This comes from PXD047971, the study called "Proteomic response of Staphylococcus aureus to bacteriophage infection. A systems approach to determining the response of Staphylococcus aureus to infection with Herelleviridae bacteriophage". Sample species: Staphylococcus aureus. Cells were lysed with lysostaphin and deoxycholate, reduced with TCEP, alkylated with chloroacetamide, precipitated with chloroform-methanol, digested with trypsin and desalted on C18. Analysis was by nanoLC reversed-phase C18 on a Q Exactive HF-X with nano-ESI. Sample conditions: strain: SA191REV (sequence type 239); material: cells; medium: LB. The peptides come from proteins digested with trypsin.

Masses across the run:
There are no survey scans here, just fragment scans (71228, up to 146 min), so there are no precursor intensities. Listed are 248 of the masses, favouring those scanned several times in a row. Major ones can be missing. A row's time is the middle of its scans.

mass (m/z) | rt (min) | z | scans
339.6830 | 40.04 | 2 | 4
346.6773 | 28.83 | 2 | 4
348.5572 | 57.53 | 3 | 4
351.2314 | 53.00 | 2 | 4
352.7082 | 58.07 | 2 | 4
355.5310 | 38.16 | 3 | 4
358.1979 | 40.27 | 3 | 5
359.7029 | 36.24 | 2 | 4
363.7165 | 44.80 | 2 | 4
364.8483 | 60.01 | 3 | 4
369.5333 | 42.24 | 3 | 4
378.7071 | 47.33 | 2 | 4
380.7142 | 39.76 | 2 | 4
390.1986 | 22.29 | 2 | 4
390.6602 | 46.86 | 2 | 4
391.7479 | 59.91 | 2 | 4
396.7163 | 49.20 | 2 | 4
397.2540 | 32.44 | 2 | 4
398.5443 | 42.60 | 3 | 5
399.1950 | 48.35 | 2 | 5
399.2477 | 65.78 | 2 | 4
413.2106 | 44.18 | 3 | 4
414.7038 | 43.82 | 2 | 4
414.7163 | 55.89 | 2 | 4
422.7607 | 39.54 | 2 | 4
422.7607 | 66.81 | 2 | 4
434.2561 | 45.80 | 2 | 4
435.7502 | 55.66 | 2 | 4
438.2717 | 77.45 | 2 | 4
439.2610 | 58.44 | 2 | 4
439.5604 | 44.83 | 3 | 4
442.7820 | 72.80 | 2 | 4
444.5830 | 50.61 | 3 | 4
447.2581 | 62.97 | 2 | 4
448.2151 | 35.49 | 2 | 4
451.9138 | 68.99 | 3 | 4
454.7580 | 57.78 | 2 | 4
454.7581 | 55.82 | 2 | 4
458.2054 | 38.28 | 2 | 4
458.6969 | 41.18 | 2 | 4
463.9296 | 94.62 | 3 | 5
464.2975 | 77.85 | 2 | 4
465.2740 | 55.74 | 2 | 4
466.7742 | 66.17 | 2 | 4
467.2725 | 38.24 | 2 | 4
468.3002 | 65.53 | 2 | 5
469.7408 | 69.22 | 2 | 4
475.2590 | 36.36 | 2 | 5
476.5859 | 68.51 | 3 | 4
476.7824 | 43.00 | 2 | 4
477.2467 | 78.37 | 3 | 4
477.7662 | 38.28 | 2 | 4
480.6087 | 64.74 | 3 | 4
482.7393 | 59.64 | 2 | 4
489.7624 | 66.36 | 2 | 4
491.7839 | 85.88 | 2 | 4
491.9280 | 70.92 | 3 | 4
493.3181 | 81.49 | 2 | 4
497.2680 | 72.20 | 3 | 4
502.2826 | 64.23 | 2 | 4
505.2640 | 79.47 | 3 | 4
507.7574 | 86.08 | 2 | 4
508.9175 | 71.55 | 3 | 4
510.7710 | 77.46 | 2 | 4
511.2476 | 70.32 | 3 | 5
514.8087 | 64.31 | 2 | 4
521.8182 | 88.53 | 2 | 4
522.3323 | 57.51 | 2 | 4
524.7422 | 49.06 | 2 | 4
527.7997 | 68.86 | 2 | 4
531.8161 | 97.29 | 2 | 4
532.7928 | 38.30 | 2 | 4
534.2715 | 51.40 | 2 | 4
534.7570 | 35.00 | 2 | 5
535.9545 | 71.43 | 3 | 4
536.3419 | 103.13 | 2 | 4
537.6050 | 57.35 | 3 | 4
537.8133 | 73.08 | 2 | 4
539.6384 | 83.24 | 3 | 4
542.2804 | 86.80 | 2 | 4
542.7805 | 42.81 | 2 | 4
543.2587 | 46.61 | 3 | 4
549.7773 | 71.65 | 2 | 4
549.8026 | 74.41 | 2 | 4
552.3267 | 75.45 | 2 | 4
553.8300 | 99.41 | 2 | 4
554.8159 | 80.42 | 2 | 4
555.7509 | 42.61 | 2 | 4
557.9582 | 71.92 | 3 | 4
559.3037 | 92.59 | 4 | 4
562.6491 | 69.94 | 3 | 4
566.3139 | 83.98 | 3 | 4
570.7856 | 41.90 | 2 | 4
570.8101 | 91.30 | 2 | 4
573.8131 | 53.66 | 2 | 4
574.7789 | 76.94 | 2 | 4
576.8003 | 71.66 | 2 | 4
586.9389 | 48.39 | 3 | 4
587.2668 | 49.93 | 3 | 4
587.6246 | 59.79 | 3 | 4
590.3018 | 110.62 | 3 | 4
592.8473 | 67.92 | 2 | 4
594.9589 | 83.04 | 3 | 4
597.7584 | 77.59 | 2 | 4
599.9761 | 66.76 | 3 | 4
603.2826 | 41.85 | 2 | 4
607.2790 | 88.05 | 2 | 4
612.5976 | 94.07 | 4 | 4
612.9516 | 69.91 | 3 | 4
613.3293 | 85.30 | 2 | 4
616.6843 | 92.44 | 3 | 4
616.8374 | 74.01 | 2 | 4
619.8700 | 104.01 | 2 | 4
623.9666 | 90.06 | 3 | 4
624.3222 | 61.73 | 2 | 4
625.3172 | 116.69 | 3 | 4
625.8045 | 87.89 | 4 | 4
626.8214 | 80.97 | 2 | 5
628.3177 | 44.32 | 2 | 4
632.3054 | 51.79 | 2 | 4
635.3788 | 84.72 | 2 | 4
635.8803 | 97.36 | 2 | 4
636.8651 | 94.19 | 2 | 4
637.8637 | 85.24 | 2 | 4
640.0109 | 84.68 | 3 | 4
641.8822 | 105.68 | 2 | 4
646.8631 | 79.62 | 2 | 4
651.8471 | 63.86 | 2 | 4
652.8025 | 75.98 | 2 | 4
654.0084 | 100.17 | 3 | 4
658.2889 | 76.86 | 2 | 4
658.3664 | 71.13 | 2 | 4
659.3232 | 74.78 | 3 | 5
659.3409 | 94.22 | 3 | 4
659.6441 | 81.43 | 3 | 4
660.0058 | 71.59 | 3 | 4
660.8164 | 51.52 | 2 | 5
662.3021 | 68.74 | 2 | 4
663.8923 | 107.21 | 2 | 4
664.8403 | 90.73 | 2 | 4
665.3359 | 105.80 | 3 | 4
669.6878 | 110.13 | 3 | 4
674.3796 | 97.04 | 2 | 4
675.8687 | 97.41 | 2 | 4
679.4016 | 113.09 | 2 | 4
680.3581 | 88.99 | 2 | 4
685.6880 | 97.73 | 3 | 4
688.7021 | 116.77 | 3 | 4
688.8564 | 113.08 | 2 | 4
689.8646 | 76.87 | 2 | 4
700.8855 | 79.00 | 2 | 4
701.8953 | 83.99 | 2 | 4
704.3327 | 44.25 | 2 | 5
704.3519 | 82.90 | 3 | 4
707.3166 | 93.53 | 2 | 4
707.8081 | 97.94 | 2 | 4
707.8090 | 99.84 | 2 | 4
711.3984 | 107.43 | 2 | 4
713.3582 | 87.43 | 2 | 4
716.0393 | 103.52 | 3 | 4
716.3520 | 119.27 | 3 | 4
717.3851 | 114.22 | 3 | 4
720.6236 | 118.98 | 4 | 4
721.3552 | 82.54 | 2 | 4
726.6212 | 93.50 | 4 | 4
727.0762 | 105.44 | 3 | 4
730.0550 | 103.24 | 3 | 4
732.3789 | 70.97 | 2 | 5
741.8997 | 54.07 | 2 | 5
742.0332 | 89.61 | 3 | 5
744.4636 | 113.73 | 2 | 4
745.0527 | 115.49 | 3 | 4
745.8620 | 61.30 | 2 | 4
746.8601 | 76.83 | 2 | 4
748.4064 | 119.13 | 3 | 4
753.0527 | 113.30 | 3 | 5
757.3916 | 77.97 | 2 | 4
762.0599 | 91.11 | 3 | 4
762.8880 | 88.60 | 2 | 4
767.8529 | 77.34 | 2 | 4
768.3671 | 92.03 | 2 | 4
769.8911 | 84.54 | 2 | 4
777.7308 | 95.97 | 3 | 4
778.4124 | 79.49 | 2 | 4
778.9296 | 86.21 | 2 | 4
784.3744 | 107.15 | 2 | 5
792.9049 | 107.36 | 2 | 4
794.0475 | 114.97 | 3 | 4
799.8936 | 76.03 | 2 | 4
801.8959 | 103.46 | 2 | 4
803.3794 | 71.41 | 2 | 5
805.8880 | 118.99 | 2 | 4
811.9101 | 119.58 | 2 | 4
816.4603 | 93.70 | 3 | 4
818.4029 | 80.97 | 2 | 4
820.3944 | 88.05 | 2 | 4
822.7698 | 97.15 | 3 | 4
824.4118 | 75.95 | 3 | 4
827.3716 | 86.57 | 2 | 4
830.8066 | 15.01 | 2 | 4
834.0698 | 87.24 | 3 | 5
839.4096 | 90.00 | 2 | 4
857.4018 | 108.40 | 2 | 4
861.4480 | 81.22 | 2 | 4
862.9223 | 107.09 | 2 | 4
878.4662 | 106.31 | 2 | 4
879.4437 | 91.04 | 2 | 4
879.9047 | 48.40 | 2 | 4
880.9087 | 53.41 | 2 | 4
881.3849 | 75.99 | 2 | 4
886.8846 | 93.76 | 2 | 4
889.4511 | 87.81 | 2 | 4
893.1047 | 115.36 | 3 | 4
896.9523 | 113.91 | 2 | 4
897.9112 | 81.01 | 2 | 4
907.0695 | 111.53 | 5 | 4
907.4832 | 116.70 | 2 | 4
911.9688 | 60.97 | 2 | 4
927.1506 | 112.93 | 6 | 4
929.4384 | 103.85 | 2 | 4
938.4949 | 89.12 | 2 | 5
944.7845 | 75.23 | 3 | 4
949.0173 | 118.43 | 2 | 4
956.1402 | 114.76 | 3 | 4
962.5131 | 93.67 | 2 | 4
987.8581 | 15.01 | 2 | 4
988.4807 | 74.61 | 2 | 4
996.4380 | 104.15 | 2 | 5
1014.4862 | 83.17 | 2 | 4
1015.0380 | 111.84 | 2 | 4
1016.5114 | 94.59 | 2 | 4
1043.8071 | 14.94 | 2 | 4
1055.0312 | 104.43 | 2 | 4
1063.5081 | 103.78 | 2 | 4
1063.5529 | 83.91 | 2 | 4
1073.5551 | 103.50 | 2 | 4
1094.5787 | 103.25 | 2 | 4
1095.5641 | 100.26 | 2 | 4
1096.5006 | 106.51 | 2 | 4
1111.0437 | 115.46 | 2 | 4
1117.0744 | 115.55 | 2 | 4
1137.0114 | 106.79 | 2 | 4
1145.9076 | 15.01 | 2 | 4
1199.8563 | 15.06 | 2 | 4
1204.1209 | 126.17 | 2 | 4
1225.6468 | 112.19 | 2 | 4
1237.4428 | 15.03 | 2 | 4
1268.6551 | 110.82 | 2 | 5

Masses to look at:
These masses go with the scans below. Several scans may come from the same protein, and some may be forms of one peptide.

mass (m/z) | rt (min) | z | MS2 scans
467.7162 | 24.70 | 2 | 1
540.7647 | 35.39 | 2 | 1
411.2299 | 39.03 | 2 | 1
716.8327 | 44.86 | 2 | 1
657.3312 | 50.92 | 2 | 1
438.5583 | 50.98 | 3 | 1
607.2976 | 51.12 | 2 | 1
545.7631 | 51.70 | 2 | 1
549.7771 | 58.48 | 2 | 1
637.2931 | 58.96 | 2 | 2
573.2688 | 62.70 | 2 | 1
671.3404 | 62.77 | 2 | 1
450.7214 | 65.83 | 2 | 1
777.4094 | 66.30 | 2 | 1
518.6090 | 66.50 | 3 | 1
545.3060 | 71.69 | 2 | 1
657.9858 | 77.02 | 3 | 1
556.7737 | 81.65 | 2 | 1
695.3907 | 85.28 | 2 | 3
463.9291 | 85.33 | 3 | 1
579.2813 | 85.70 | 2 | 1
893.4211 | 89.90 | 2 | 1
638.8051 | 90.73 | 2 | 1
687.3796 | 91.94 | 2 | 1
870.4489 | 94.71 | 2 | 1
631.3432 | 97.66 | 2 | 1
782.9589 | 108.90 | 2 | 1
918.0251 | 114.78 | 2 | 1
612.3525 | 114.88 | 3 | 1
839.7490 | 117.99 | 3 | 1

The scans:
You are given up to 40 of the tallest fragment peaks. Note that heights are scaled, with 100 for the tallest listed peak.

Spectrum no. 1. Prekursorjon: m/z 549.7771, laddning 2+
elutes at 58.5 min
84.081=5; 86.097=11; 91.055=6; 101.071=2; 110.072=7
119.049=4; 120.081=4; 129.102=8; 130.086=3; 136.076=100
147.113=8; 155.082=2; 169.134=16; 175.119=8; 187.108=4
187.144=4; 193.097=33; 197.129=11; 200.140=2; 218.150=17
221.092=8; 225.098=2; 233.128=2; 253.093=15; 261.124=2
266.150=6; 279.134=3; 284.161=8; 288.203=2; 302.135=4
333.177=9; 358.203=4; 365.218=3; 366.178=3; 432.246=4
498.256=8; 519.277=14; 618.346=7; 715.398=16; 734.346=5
Labelled peaks:
- 147.113: y1+
- 218.150: y2+
- 333.177: y3+
- 432.246: y4+
- 519.277: y5+
- 618.346: y6+
- 715.398: y7+
- 358.203: y7++
- 221.092: b2+
- 129.102: y1-H2O+
- 130.086: y1-NH3+
- 200.140: y2-H2O+
- 193.097: a2+
- 169.134: internal PV-CO
- 187.108: internal VS
- 197.129: internal PV
- 233.128: internal YP-CO
- 261.124: internal YP
- 266.150: internal PVS-H2O
- 284.161: internal PVS
- 302.135: internal SVD
- 498.256: internal PVSVD
- 84.081: immonium K-NH3
- 136.076: immonium Y
Proposed peptide: GYYPVSVDAK (0.99)

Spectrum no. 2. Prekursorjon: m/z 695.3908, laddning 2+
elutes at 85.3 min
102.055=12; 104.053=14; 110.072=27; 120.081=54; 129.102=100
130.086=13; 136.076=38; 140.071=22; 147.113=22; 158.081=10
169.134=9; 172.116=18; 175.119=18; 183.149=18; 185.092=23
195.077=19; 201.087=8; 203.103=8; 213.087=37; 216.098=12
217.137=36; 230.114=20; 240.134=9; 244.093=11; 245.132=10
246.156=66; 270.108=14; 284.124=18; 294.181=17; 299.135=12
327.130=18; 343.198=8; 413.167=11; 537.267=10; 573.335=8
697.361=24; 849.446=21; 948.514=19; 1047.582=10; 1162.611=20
Labelled peaks:
- 175.119: y1+
- 246.156: y2+
- 573.335: y5+
- 849.446: y7+
- 948.514: y8+
- 1047.582: y9+
- 1162.611: y10+
- 343.198: b3+
- 102.055: immonium E
- 120.081: immonium F
Proposed peptide: KVDVVFELVDAR (0.99)

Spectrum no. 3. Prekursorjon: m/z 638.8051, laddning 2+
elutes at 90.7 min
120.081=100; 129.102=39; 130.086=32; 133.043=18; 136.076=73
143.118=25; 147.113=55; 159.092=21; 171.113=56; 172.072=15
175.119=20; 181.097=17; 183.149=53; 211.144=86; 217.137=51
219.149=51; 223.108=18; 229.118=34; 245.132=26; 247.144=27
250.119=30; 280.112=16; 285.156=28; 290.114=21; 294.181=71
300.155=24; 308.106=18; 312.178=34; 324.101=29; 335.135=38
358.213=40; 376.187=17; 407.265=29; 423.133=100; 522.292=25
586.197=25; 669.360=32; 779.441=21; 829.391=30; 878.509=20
Labelled peaks:
- 147.113: y1+
- 294.181: y2+
- 407.265: y3+
- 522.292: y4+
- 669.360: y5+
- 829.391: y6+
- 171.113: b2+
- 285.156: b3+
- 129.102: y1-H2O+
- 130.086: y1-NH3+
- 143.118: a2+
- 335.135: internal GNY
- 376.187: internal FDI
- 423.133: internal C(cam)FD
- 586.197: internal YC(cam)FD
- 120.081: immonium F
- 133.043: immonium C(cam)
- 136.076: immonium Y
Proposed peptide: IGNYC(cam)FDIFK (0.99)

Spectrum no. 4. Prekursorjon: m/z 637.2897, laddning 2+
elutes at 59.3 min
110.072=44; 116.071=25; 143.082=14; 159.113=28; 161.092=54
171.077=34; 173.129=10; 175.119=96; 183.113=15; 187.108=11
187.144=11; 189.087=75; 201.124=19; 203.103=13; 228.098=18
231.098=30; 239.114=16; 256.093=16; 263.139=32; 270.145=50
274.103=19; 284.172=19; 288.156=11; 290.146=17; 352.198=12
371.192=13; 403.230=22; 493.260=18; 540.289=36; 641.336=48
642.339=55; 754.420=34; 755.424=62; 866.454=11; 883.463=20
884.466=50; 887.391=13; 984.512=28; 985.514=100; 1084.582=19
Labelled peaks:
- 284.172: y2+
- 887.391: y7+
- 274.103: b3+
- 256.093: b3-H2O+
- 110.072: immonium H
Proposed peptide: DGTLDEVMEHK (0.90)
Probably co-isolated: TSVTELTHLDR (2+), giving y1+ 175.119, b2+ 189.087, b3+ 288.156, y2+ 290.146, y3+ 403.230, y4+ 540.289, y5+ 641.336, y6+ 754.420, y7+ 883.463, y8+ 984.512

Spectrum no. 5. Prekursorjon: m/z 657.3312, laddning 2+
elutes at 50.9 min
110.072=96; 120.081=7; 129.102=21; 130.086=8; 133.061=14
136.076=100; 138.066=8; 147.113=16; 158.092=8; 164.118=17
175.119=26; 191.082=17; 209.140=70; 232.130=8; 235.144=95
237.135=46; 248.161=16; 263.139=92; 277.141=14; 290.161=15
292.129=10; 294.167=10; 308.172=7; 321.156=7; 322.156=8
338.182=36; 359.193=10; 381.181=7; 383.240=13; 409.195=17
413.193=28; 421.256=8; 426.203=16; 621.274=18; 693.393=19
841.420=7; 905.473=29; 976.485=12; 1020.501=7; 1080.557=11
Labelled peaks:
- 175.119: y1+
- 338.182: y2+
- 693.393: y5+
- 905.473: y7+
- 1020.501: y8+
- 294.167: b2+
- 409.195: b3+
- 621.274: b5+
- 976.485: b8+
- 158.092: y1-NH3+
- 321.156: y2-NH3+
- 277.141: b2-NH3+
- 110.072: immonium H
- 136.076: immonium Y
Proposed peptide: HRDPDILEYR (0.99)

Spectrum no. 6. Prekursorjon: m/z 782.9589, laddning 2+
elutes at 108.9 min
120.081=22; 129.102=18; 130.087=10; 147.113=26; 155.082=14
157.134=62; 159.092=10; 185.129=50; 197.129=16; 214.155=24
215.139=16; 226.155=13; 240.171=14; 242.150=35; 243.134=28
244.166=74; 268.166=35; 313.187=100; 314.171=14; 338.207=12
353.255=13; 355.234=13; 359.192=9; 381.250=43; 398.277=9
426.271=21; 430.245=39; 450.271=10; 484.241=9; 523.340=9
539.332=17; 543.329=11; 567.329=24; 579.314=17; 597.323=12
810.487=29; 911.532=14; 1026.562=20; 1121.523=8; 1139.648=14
Labelled peaks:
- 147.113: y1+
- 244.166: y2+
- 430.245: y3+
- 543.329: y4+
- 810.487: y7+
- 911.532: y8+
- 1026.562: y9+
- 1139.648: y10+
- 185.129: b2+
- 313.187: b3+
- 426.271: b4+
- 129.102: y1-H2O+
- 130.087: y1-NH3+
- 226.155: y2-H2O+
- 157.134: a2+
- 398.277: a4+
- 155.082: internal PG
- 214.155: internal LQ-CO
- 242.150: internal LQ
- 268.166: internal PGI
- 355.234: internal LQL
- 381.250: internal PGIL
- 567.329: internal PGILW
- 159.092: immonium W
Proposed peptide: ALQLLDTPGILWPK (0.99)

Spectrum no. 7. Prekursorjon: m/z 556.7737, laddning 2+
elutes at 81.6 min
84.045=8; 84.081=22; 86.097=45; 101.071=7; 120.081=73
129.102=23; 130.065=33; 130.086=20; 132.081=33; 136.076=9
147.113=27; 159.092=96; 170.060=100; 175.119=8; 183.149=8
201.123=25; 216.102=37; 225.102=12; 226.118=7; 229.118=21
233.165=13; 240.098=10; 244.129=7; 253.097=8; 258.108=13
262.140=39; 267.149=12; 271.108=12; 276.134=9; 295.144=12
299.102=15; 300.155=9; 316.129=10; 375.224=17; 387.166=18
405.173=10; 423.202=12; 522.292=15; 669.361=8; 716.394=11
Labelled peaks:
- 147.113: y1+
- 262.140: y2+
- 375.224: y3+
- 522.292: y4+
- 669.361: y5+
- 316.129: b2+
- 129.102: y1-H2O+
- 130.086: y1-NH3+
- 244.129: y2-H2O+
- 201.123: internal ID-CO
- 229.118: internal ID
- 240.098: internal EQ-H2O
- 258.108: internal EQ
- 267.149: internal FF-CO
- 276.134: internal QF
- 295.144: internal FF
- 423.202: internal QFF
- 84.045: immonium E-H2O
- 84.081: immonium K-NH3
- 86.097: immonium L/I
- 101.071: immonium Q
- 120.081: immonium F
- 159.092: immonium W
Proposed peptide: WEQFFIDK (0.99)

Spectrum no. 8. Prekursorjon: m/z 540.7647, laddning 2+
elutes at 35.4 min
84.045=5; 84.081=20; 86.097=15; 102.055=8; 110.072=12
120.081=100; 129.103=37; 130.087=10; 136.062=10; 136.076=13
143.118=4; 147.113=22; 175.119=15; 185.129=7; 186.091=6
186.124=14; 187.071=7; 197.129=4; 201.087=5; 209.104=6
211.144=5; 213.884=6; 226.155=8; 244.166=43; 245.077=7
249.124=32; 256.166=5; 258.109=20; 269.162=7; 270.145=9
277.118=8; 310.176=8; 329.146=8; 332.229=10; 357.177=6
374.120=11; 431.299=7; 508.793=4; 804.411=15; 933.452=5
Labelled peaks:
- 147.113: y1+
- 332.229: y3+
- 431.299: y4+
- 804.411: y7+
- 933.452: y8+
- 277.118: b2+
- 129.103: y1-H2O+
- 130.087: y1-NH3+
- 249.124: a2+
- 374.120: internal EDE
- 84.045: immonium E-H2O
- 84.081: immonium K-NH3
- 102.055: immonium E
- 120.081: immonium F
Proposed peptide: FEDEEVGKK (0.99)

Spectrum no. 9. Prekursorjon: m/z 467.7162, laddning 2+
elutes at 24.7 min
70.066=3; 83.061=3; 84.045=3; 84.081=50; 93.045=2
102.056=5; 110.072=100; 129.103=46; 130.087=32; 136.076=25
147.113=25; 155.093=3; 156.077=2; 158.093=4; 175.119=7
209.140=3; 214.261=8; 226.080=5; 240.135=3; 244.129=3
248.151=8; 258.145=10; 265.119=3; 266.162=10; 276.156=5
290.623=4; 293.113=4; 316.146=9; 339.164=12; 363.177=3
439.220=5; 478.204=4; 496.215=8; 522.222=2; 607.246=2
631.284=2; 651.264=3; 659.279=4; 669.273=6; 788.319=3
Labelled peaks:
- 147.113: y1+
- 276.156: y2+
- 439.220: y3+
- 669.273: y5+
- 266.162: b2+
- 496.215: b4+
- 659.279: b5+
- 788.319: b6+
- 129.103: y1-H2O+
- 130.087: y1-NH3+
- 258.145: y2-H2O+
- 651.264: y5-H2O+
- 248.151: b2-H2O+
- 363.177: b3-H2O+
- 478.204: b4-H2O+
- 631.284: a5+
- 244.129: internal KD
- 265.119: internal YE-CO
- 293.113: internal YE
- 522.222: internal KDDY
- 84.045: immonium E-H2O
- 84.081: immonium K-NH3
- 102.056: immonium E
- 110.072: immonium H
- 136.076: immonium Y
Proposed peptide: HKDDYEK (0.99)

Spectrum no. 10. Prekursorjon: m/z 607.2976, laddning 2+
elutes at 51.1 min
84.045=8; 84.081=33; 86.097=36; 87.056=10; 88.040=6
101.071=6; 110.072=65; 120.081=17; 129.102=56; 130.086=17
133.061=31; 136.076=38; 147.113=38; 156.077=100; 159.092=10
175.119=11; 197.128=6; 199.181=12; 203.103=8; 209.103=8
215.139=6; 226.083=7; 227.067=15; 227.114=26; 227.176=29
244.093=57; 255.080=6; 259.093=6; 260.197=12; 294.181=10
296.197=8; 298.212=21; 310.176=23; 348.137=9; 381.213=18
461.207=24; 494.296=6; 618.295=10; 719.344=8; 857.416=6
Labelled peaks:
- 156.077: y1+
- 227.114: y2+
- 857.416: y7+
- 244.093: b2+
- 209.103: y2-H2O+
- 226.083: b2-H2O+
- 227.067: b2-NH3+
- 88.040: a1+
- 84.045: immonium E-H2O
- 84.081: immonium K-NH3
- 86.097: immonium L/I
- 101.071: immonium Q
- 110.072: immonium H
Proposed peptide: DQIKEEMLAH (0.90)

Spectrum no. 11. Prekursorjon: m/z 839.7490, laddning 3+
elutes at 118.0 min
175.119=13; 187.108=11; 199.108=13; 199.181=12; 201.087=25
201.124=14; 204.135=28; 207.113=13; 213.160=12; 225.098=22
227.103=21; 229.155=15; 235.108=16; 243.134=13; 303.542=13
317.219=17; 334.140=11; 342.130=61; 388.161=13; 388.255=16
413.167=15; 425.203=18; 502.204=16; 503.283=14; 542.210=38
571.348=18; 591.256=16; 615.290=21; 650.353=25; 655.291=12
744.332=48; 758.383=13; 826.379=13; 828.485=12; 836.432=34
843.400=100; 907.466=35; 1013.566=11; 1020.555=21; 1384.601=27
Labelled peaks:
- 204.135: y2+
- 317.219: y3+
- 388.255: y4+
- 503.283: y5+
- 650.353: y6+
- 836.432: y7+
- 907.466: y8+
- 1020.555: y9+
- 225.098: b2+
- 388.161: b3+
- 502.204: b4+
- 615.290: b5+
- 744.332: b6+
- 843.400: b7+
- 1384.601: b12+
- 187.108: y2-NH3+
- 826.379: b7-NH3+
- 199.108: internal PE-CO
- 201.087: internal AE
- 227.103: internal PE
- 243.134: internal IE
- 334.140: internal FDA
- 342.130: internal PED
- 413.167: internal PEDA
- 542.210: internal PEDAE
- 655.291: internal PEDAEI
Proposed peptide: SHYNIEVPEDAEIIAWFDAIGK (0.99)

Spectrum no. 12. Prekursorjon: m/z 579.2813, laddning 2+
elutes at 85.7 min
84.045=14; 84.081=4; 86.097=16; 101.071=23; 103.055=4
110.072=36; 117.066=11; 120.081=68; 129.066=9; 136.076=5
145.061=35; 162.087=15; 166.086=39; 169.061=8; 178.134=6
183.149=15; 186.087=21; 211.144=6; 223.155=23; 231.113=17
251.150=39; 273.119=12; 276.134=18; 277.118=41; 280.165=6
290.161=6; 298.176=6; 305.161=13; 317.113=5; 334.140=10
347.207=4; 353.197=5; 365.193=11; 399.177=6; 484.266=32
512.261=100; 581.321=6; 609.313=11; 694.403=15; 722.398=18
Labelled peaks: none
Proposed peptide: unassigned

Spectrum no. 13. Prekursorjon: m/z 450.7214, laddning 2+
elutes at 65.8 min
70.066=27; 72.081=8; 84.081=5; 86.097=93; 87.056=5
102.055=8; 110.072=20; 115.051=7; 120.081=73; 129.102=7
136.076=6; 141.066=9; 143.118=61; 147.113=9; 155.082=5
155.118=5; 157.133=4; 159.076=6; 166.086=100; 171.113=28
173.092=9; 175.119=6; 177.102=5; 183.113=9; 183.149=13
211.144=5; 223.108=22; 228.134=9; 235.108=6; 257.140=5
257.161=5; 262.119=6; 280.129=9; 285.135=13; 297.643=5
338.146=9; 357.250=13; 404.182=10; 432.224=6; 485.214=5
Labelled peaks:
- 166.086: y1+
- 338.146: b3+
- 485.214: b4+
- 173.092: a2+
- 257.140: internal HF-CO
- 285.135: internal HF
- 86.097: immonium L/I
- 102.055: immonium E
- 110.072: immonium H
- 120.081: immonium F
Proposed peptide: AEHFHIF (0.80)

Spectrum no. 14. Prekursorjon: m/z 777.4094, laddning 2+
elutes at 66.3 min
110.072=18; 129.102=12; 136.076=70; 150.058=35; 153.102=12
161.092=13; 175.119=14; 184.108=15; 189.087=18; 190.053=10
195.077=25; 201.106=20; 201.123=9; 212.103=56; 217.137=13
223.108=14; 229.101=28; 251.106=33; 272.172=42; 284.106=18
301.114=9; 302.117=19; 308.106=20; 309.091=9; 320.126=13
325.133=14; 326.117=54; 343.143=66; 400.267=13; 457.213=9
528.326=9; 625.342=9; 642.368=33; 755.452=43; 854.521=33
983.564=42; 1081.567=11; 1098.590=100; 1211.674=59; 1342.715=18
Labelled peaks:
- 175.119: y1+
- 272.172: y2+
- 400.267: y3+
- 528.326: y4+
- 642.368: y5+
- 755.452: y6+
- 854.521: y7+
- 983.564: y8+
- 1098.590: y9+
- 1211.674: y10+
- 1342.715: y11+
- 212.103: b2+
- 343.143: b3+
- 625.342: y5-NH3+
- 1081.567: y9-NH3+
- 195.077: b2-NH3+
- 325.133: b3-H2O+
- 326.117: b3-NH3+
- 184.108: a2+
- 201.106: internal PM-CO
- 229.101: internal PM
- 457.213: internal PMID
Proposed peptide: NPMIDEVINQKPR (0.99)

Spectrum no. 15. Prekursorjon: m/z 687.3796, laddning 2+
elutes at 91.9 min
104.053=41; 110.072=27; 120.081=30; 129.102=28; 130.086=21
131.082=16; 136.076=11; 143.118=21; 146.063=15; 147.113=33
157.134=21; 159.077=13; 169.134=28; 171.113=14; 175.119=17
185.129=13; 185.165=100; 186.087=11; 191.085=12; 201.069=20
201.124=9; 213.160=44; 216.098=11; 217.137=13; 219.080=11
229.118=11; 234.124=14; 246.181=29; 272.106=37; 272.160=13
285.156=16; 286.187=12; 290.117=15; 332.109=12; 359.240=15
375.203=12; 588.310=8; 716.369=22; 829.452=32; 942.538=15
Labelled peaks:
- 175.119: y1+
- 359.240: y3+
- 588.310: y5+
- 716.369: y6+
- 829.452: y7+
- 942.538: y8+
- 171.113: b2+
- 285.156: b3+
- 143.118: a2+
- 375.203: internal LNF
- 120.081: immonium F
Proposed peptide: GLNFLIQNDLAR (0.99)

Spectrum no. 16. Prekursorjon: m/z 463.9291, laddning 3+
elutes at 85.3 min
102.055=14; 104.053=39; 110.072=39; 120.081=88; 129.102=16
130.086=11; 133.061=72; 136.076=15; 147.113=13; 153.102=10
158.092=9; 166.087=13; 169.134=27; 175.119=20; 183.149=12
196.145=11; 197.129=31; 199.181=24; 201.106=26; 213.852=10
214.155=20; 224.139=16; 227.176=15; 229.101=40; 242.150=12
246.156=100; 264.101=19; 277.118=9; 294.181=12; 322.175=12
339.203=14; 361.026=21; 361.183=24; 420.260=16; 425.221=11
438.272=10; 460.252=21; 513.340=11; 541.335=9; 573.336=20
Same neutral mass as scan 2, in a different charge state and at about the same time. Shared peaks include scan 2's y1+, y2+ and y5+.
Labelled peaks:
- 175.119: y1+
- 246.156: y2+
- 361.183: y3+
- 460.252: y4+
- 573.336: y5+
- 541.335: b5+
- 158.092: y1-NH3+
- 513.340: a5+
- 102.055: immonium E
- 120.081: immonium F
Proposed peptide: KVDVVFELVDAR (0.99)

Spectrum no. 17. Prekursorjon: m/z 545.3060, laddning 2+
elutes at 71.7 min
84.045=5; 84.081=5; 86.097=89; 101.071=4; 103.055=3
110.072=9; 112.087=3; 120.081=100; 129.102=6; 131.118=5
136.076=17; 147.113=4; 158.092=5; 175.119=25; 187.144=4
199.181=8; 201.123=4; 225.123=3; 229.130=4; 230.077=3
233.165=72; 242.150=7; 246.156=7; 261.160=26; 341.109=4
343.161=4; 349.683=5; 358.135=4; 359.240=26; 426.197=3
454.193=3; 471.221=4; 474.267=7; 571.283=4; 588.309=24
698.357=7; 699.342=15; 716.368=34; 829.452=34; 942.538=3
Against scan 15, the neutral mass is about 284.15 Da lighter. Shared peaks include that scan's y1+, y3+, y5+, y6+, y7+ and y8+.
Labelled peaks:
- 175.119: y1+
- 246.156: y2+
- 359.240: y3+
- 474.267: y4+
- 588.309: y5+
- 716.368: y6+
- 829.452: y7+
- 942.538: y8+
- 261.160: b2+
- 158.092: y1-NH3+
- 229.130: y2-NH3+
- 571.283: y5-NH3+
- 698.357: y6-H2O+
- 699.342: y6-NH3+
- 349.683: y6-H2O++
- 233.165: a2+
- 230.077: internal ND
- 242.150: internal IQ
- 343.161: internal NDL
- 358.135: internal QND
- 471.221: internal IQND
- 84.045: immonium Q-NH3
- 86.097: immonium L/I
- 101.071: immonium Q
- 112.087: immonium R-NH3
- 120.081: immonium F
Proposed peptide: FLIQNDLAR (0.99)

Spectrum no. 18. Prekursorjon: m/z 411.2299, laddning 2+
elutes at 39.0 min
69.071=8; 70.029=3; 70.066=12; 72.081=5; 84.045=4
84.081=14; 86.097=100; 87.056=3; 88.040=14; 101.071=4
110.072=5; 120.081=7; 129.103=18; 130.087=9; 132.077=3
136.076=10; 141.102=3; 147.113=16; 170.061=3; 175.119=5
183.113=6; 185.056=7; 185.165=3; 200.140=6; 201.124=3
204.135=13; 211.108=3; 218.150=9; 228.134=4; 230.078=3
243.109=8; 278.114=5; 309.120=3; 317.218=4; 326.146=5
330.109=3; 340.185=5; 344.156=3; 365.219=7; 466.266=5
Labelled peaks:
- 147.113: y1+
- 218.150: y2+
- 365.219: y3+
- 466.266: y4+
- 228.134: b2+
- 129.103: y1-H2O+
- 130.087: y1-NH3+
- 201.124: y2-NH3+
- 211.108: b2-NH3+
- 200.140: a2+
- 243.109: internal NQ
- 326.146: internal NQT-H2O
- 344.156: internal NQT
- 84.045: immonium Q-NH3
- 84.081: immonium K-NH3
- 86.097: immonium L/I
- 87.056: immonium N
- 101.071: immonium Q
- 120.081: immonium F
Proposed peptide: INQTFAK (0.99)

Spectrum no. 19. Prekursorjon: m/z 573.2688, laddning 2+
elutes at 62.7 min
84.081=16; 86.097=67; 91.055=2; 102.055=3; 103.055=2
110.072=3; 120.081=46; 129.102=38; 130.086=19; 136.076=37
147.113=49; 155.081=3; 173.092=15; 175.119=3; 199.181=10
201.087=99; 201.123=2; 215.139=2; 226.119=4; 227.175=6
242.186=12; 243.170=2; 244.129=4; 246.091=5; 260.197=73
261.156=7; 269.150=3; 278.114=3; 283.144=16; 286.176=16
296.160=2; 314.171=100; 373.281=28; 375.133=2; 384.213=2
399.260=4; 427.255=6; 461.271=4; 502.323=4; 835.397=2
Labelled peaks:
- 147.113: y1+
- 261.156: y2+
- 461.271: y4+
- 835.397: y7+
- 129.102: y1-H2O+
- 130.086: y1-NH3+
- 244.129: y2-NH3+
- 283.144: a2+
- 375.133: internal NME
- 84.081: immonium K-NH3
- 86.097: immonium L/I
- 102.055: immonium E
- 120.081: immonium F
- 136.076: immonium Y
Proposed peptide: FYNMESLNK (0.99)

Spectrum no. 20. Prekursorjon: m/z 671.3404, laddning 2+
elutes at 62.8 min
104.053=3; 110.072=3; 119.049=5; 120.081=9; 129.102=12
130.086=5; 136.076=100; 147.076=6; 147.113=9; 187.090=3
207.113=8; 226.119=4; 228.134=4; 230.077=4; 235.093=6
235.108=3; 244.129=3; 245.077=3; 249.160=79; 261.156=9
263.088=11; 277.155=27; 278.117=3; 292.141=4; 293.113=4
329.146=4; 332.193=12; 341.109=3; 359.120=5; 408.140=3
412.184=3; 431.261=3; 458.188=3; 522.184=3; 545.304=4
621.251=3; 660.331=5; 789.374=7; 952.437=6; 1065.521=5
Labelled peaks:
- 147.113: y1+
- 261.156: y2+
- 332.193: y3+
- 431.261: y4+
- 545.304: y5+
- 660.331: y6+
- 789.374: y7+
- 952.437: y8+
- 1065.521: y9+
- 277.155: b2+
- 129.102: y1-H2O+
- 130.086: y1-NH3+
- 244.129: y2-NH3+
- 249.160: a2+
- 230.077: internal DN
- 245.077: internal ED
- 293.113: internal YE
- 329.146: internal DNV
- 341.109: internal EDN-H2O
- 359.120: internal EDN
- 408.140: internal YED
- 458.188: internal EDNV
- 522.184: internal YEDN
- 136.076: immonium Y
Proposed peptide: YILYEDNVANK (0.99)

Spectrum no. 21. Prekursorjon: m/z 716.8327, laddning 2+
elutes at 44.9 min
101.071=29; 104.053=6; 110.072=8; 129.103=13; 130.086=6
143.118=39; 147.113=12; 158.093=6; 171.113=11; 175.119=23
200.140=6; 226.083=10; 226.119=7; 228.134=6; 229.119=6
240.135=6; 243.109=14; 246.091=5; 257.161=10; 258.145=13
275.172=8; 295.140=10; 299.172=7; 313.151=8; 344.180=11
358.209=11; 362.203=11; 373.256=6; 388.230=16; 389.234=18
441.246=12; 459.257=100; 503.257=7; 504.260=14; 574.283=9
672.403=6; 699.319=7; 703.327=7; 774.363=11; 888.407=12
Labelled peaks:
- 147.113: y1+
- 275.172: y2+
- 362.203: y3+
- 459.257: y4+
- 574.283: y5+
- 703.327: y6+
- 774.363: y7+
- 888.407: y8+
- 171.113: b2+
- 299.172: b3+
- 129.103: y1-H2O+
- 130.086: y1-NH3+
- 257.161: y2-H2O+
- 258.145: y2-NH3+
- 441.246: y4-H2O+
- 143.118: a2+
- 243.109: internal QN
- 246.091: internal NM
- 295.140: internal PSQ-H2O
- 313.151: internal PSQ
- 101.071: immonium Q
- 104.053: immonium M
Proposed peptide: GIQNMNAEDPSQK with an M+1 precursor (0.99)

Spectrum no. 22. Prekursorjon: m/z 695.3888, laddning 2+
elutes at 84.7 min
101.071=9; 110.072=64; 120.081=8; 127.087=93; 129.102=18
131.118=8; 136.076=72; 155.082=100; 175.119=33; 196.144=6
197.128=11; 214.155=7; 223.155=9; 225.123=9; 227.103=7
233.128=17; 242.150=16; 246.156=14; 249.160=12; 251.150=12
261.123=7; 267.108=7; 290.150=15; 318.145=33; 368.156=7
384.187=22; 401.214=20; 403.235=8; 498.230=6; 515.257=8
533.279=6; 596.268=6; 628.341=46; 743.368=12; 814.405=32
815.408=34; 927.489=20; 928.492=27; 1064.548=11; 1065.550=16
Labelled peaks:
- 175.119: y1+
- 246.156: y2+
- 120.081: immonium F
Proposed peptide: KVDVVFELVDAR (0.60)
Probably co-isolated: GPYLQLDTEHLADLNPER (3+), giving b2+ 155.082, b3+ 318.145, y3+ 401.214, y4+ 515.257, y5+ 628.341, y6+ 743.368, y7+ 814.405, y8+ 927.489, y9+ 1064.548

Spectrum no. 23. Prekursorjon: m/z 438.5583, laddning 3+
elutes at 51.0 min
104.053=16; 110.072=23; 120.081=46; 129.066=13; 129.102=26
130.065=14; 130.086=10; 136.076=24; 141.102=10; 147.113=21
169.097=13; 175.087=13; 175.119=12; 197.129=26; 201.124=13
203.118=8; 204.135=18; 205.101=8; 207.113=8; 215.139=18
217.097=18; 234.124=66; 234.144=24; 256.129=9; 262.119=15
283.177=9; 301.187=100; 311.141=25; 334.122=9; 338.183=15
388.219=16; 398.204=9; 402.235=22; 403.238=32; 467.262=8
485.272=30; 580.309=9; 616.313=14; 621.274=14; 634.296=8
Same neutral mass as scan 5, at another charge and at about the same time. Recurring here: that scan's b5+, y1+ and y2+.
Labelled peaks:
- 175.119: y1+
- 338.183: y2+
- 580.309: y4+
- 205.101: b3++
- 621.274: b5+
- 311.141: b5++
- 110.072: immonium H
- 136.076: immonium Y
Proposed peptide: HRDPDILEYR (0.99)
Probably co-isolated: NFMPSPGK (2+), giving y1+ 147.113, y2+ 204.135, b2+ 262.119, y3+ 301.187, y4+ 388.219, y5+ 485.272, y6+ 616.313

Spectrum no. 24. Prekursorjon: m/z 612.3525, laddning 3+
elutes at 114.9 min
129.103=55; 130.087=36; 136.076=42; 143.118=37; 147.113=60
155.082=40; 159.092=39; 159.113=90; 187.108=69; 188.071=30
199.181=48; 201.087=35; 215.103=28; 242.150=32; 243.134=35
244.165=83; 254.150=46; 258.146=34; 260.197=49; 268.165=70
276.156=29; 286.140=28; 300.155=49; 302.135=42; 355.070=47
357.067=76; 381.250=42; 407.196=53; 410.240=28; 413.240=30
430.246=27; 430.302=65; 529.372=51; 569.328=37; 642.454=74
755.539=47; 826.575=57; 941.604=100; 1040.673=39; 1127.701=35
Relative to scan 6, the neutral mass is about 270.13 Da heavier. Recurring here: scan 6's y1+, y2+ and y3+.
Labelled peaks:
- 147.113: y1+
- 244.165: y2+
- 430.246: y3+
- 130.087: y1-NH3+
- 129.103: a2+
- 159.092: immonium W
Proposed peptide: VGNALQLLDTPGILWPK (0.60)

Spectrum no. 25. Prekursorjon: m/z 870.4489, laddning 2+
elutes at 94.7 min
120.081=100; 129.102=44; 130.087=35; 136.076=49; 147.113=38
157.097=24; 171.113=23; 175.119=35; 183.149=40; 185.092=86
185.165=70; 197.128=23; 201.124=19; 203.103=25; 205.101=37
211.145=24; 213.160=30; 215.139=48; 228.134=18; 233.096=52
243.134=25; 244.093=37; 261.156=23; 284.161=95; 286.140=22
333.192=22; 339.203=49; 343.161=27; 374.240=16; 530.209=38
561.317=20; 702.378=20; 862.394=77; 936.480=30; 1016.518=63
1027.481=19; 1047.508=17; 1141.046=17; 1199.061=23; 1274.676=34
Labelled peaks:
- 147.113: y1+
- 261.156: y3+
- 374.240: y4+
- 702.378: y7+
- 936.480: y9+
- 1274.676: y12+
- 203.103: b2+
- 129.102: y1-H2O+
- 130.087: y1-NH3+
- 1047.508: y10-NH3+
- 185.092: b2-H2O+
- 284.161: b3-H2O+
- 228.134: internal IGG
- 339.203: internal PLQ
- 120.081: immonium F
- 136.076: immonium Y
Proposed peptide: TTVYPLQSFAEQIGGK with an M+1 precursor (0.90)

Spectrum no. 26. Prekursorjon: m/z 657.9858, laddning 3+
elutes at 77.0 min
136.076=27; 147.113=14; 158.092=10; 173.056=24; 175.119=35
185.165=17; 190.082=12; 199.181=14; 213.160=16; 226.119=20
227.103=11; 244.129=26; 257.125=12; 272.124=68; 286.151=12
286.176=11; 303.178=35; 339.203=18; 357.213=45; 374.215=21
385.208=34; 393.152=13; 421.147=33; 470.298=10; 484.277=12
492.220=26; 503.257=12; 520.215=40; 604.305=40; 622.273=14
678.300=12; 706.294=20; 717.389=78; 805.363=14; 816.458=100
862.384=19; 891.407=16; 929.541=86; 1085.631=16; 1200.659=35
Labelled peaks:
- 147.113: y1+
- 622.273: b5+
Proposed peptide: AEHFHIFMGNDNDALLK (0.60) / VSGIAYRSDDSM(ox)GVKGDAK (0.05)
The evidence is split between these peptides.

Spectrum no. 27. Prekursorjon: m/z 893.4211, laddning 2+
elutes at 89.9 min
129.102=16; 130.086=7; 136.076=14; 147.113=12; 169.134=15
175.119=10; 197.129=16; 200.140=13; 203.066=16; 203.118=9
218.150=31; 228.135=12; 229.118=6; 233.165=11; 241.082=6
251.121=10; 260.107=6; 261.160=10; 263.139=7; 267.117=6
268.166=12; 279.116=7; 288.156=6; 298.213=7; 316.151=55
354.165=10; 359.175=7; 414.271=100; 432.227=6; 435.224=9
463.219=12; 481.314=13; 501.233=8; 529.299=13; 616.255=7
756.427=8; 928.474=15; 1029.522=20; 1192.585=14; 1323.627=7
Labelled peaks:
- 147.113: y1+
- 218.150: y2+
- 414.271: y4+
- 529.299: y5+
- 756.427: y7+
- 928.474: y9+
- 1029.522: y10+
- 1192.585: y11+
- 1323.627: y12+
- 203.066: b2+
- 316.151: b3+
- 463.219: b4+
- 129.102: y1-H2O+
- 130.086: y1-NH3+
- 200.140: y2-H2O+
- 288.156: a3+
- 435.224: a4+
- 169.134: internal PV-CO
- 197.129: internal PV
- 228.135: internal NL
- 229.118: internal DL
- 233.165: internal LF-CO
- 251.121: internal FM-CO
- 261.160: internal LF
- 268.166: internal PVA
- 279.116: internal FM
- 136.076: immonium Y
Proposed peptide: SDLFMYTGDNLDPVAK (0.99)

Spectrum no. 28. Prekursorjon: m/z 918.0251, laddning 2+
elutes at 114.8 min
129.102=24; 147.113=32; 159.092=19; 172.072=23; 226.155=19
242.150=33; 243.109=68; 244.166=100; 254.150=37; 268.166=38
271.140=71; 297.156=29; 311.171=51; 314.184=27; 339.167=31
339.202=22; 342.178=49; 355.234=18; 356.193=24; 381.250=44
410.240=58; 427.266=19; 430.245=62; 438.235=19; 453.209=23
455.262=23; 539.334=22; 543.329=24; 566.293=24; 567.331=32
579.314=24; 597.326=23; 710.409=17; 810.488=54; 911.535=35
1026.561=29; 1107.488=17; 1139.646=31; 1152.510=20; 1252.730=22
Relative to scan 6, the neutral mass is about 270.13 Da heavier. Shared peaks include that scan's y1+, y2+, y3+, y4+, y7+, y8+, y9+ and y10+. Shifted by that mass: scan 6's b2+ to 455.262 (b5+ here).
Labelled peaks:
- 147.113: y1+
- 244.166: y2+
- 430.245: y3+
- 543.329: y4+
- 810.488: y7+
- 911.535: y8+
- 1026.561: y9+
- 1139.646: y10+
- 1252.730: y11+
- 271.140: b3+
- 342.178: b4+
- 455.262: b5+
- 226.155: y2-H2O+
- 438.235: b5-NH3+
- 566.293: b6-NH3+
- 129.102: a2+
- 314.184: a4+
- 427.266: a5+
- 172.072: internal GN
- 242.150: internal LQ
- 243.109: internal GNA
- 268.166: internal PGI
- 355.234: internal LQL
- 356.193: internal GNAL
- 381.250: internal PGIL
- 567.331: internal PGILW
- 159.092: immonium W
Proposed peptide: VGNALQLLDTPGILWPK (0.99)

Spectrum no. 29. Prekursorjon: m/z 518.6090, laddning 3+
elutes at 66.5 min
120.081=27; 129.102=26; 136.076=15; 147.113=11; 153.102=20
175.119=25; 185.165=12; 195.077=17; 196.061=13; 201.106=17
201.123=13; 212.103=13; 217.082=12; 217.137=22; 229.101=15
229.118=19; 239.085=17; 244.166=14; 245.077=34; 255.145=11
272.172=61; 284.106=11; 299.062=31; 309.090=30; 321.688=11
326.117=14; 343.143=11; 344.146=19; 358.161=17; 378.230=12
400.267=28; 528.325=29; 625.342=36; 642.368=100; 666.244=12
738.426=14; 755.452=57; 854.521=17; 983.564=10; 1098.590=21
Same neutral mass as scan 14, in a different charge state and at about the same time. Recurring here: that scan's y2+, y3+, y4+, y5+, y6+, y7+, y8+ and y9+.
Labelled peaks:
- 175.119: y1+
- 272.172: y2+
- 400.267: y3+
- 528.325: y4+
- 642.368: y5+
- 321.688: y5++
- 755.452: y6+
- 378.230: y6++
- 854.521: y7+
- 983.564: y8+
- 1098.590: y9+
- 212.103: b2+
- 343.143: b3+
- 255.145: y2-NH3+
- 625.342: y5-NH3+
- 738.426: y6-NH3+
- 195.077: b2-NH3+
- 326.117: b3-NH3+
- 201.106: internal PM-CO
- 201.123: internal ID-CO
- 217.082: internal DE-CO
- 229.101: internal PM
- 229.118: internal ID
- 245.077: internal DE
- 344.146: internal DEV
- 358.161: internal IDE
Proposed peptide: NPMIDEVINQKPR (0.99)

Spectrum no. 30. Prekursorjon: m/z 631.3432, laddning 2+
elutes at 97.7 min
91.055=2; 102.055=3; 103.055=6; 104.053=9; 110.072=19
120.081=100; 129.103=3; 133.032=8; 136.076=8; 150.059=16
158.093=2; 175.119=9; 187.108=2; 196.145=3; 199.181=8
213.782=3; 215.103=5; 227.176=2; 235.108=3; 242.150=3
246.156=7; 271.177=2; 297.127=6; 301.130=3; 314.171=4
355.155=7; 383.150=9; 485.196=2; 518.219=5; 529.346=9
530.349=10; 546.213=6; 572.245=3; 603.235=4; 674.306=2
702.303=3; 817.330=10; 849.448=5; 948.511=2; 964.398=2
Compared with scan 2, this peptide measures about 128.10 Da lighter. Recurring here: scan 2's y1+, y2+, y7+ and y8+. Moved by the same mass: that scan's b3+ to 215.103 (b2+ here).
Labelled peaks:
- 175.119: y1+
- 246.156: y2+
- 849.448: y7+
- 948.511: y8+
- 215.103: b2+
- 314.171: b3+
- 158.093: y1-NH3+
- 187.108: a2+
- 102.055: immonium E
- 120.081: immonium F
Proposed peptide: VDVVFELVDAR (0.99)

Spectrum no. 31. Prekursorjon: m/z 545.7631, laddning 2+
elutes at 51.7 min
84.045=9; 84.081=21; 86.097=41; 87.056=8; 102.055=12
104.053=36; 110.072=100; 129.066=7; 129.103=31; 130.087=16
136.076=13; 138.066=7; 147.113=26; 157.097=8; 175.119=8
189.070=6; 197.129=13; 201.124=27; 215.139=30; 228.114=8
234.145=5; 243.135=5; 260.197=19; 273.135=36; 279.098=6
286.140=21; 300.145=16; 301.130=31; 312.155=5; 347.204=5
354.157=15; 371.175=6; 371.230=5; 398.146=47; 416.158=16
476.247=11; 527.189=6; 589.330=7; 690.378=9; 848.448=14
Labelled peaks:
- 147.113: y1+
- 260.197: y2+
- 189.070: b2+
- 129.103: y1-H2O+
- 130.087: y1-NH3+
- 84.081: immonium K-NH3
- 86.097: immonium L/I
- 87.056: immonium N
- 104.053: immonium M
Proposed peptide: MGNDNDALLK (0.65)

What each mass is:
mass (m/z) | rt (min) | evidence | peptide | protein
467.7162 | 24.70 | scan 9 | HKDDYEK | adcA
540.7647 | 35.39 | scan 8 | FEDEEVGKK | rbgA
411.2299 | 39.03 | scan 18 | INQTFAK | adcA
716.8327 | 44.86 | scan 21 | GIQNMNAEDPSQK with an M+1 precursor | adcA
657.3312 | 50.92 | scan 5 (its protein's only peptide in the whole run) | HRDPDILEYR | BCCT family transporter (A0A6G4QK27) (rests on one peptide)
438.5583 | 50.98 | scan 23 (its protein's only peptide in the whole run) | HRDPDILEYR | BCCT family transporter (A0A6G4QK27) (rests on one peptide)
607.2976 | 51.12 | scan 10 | DQIKEEMLAH | adcA
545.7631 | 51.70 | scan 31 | MGNDNDALLK (uncertain) | adcA, if the peptide is right
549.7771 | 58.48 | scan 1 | GYYPVSVDAK | rbgA
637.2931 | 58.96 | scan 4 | DGTLDEVMEHK | adcA
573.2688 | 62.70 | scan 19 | FYNMESLNK | adcA
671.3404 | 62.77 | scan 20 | YILYEDNVANK | adcA
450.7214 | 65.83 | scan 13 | AEHFHIF (uncertain) | adcA, if the peptide is right
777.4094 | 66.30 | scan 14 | NPMIDEVINQKPR | rbgA
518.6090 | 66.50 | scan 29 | NPMIDEVINQKPR | rbgA
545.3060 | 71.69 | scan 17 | FLIQNDLAR | rbgA
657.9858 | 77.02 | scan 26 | AEHFHIFMGNDNDALLK (uncertain) | adcA, if the peptide is right
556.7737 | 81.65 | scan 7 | WEQFFIDK | rbgA
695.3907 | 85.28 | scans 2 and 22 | KVDVVFELVDAR | rbgA
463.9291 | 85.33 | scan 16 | KVDVVFELVDAR | rbgA
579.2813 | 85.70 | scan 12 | unknown | -
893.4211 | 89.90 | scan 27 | SDLFMYTGDNLDPVAK | adcA
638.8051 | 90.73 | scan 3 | IGNYC(cam)FDIFK | rbgA
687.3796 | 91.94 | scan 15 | GLNFLIQNDLAR | rbgA
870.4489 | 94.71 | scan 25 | TTVYPLQSFAEQIGGK with an M+1 precursor | adcA
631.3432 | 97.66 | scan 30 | VDVVFELVDAR | rbgA
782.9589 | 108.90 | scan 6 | ALQLLDTPGILWPK | rbgA
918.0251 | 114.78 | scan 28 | VGNALQLLDTPGILWPK | rbgA
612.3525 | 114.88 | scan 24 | VGNALQLLDTPGILWPK (uncertain) | rbgA, if the peptide is right
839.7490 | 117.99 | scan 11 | SHYNIEVPEDAEIIAWFDAIGK | a variant or close relative of rbgA

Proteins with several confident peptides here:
- Scans 1, 2, 3, 6, 7, 8, 11, 14, 15, 16, 17, 28, 29 and 30: 12 peptides of Ribosome biogenesis GTPase A (rbgA, A0AAN1ZNF7) or of its close relatives. Scans 22 and 24 may belong here too.
- Scans 4, 9, 10, 18, 19, 20, 21, 25 and 27: 9 peptides of Zinc ABC transporter substrate-binding lipoprotein AdcA (adcA, A0ABD6JDK3). These scans cover residues 37-52, 82-97, 162-168, 181-187, 235-247, 263-273, 289-297, 372-382 and 508-517 of its 517 residues. Scans 13, 26 and 31 may belong here too.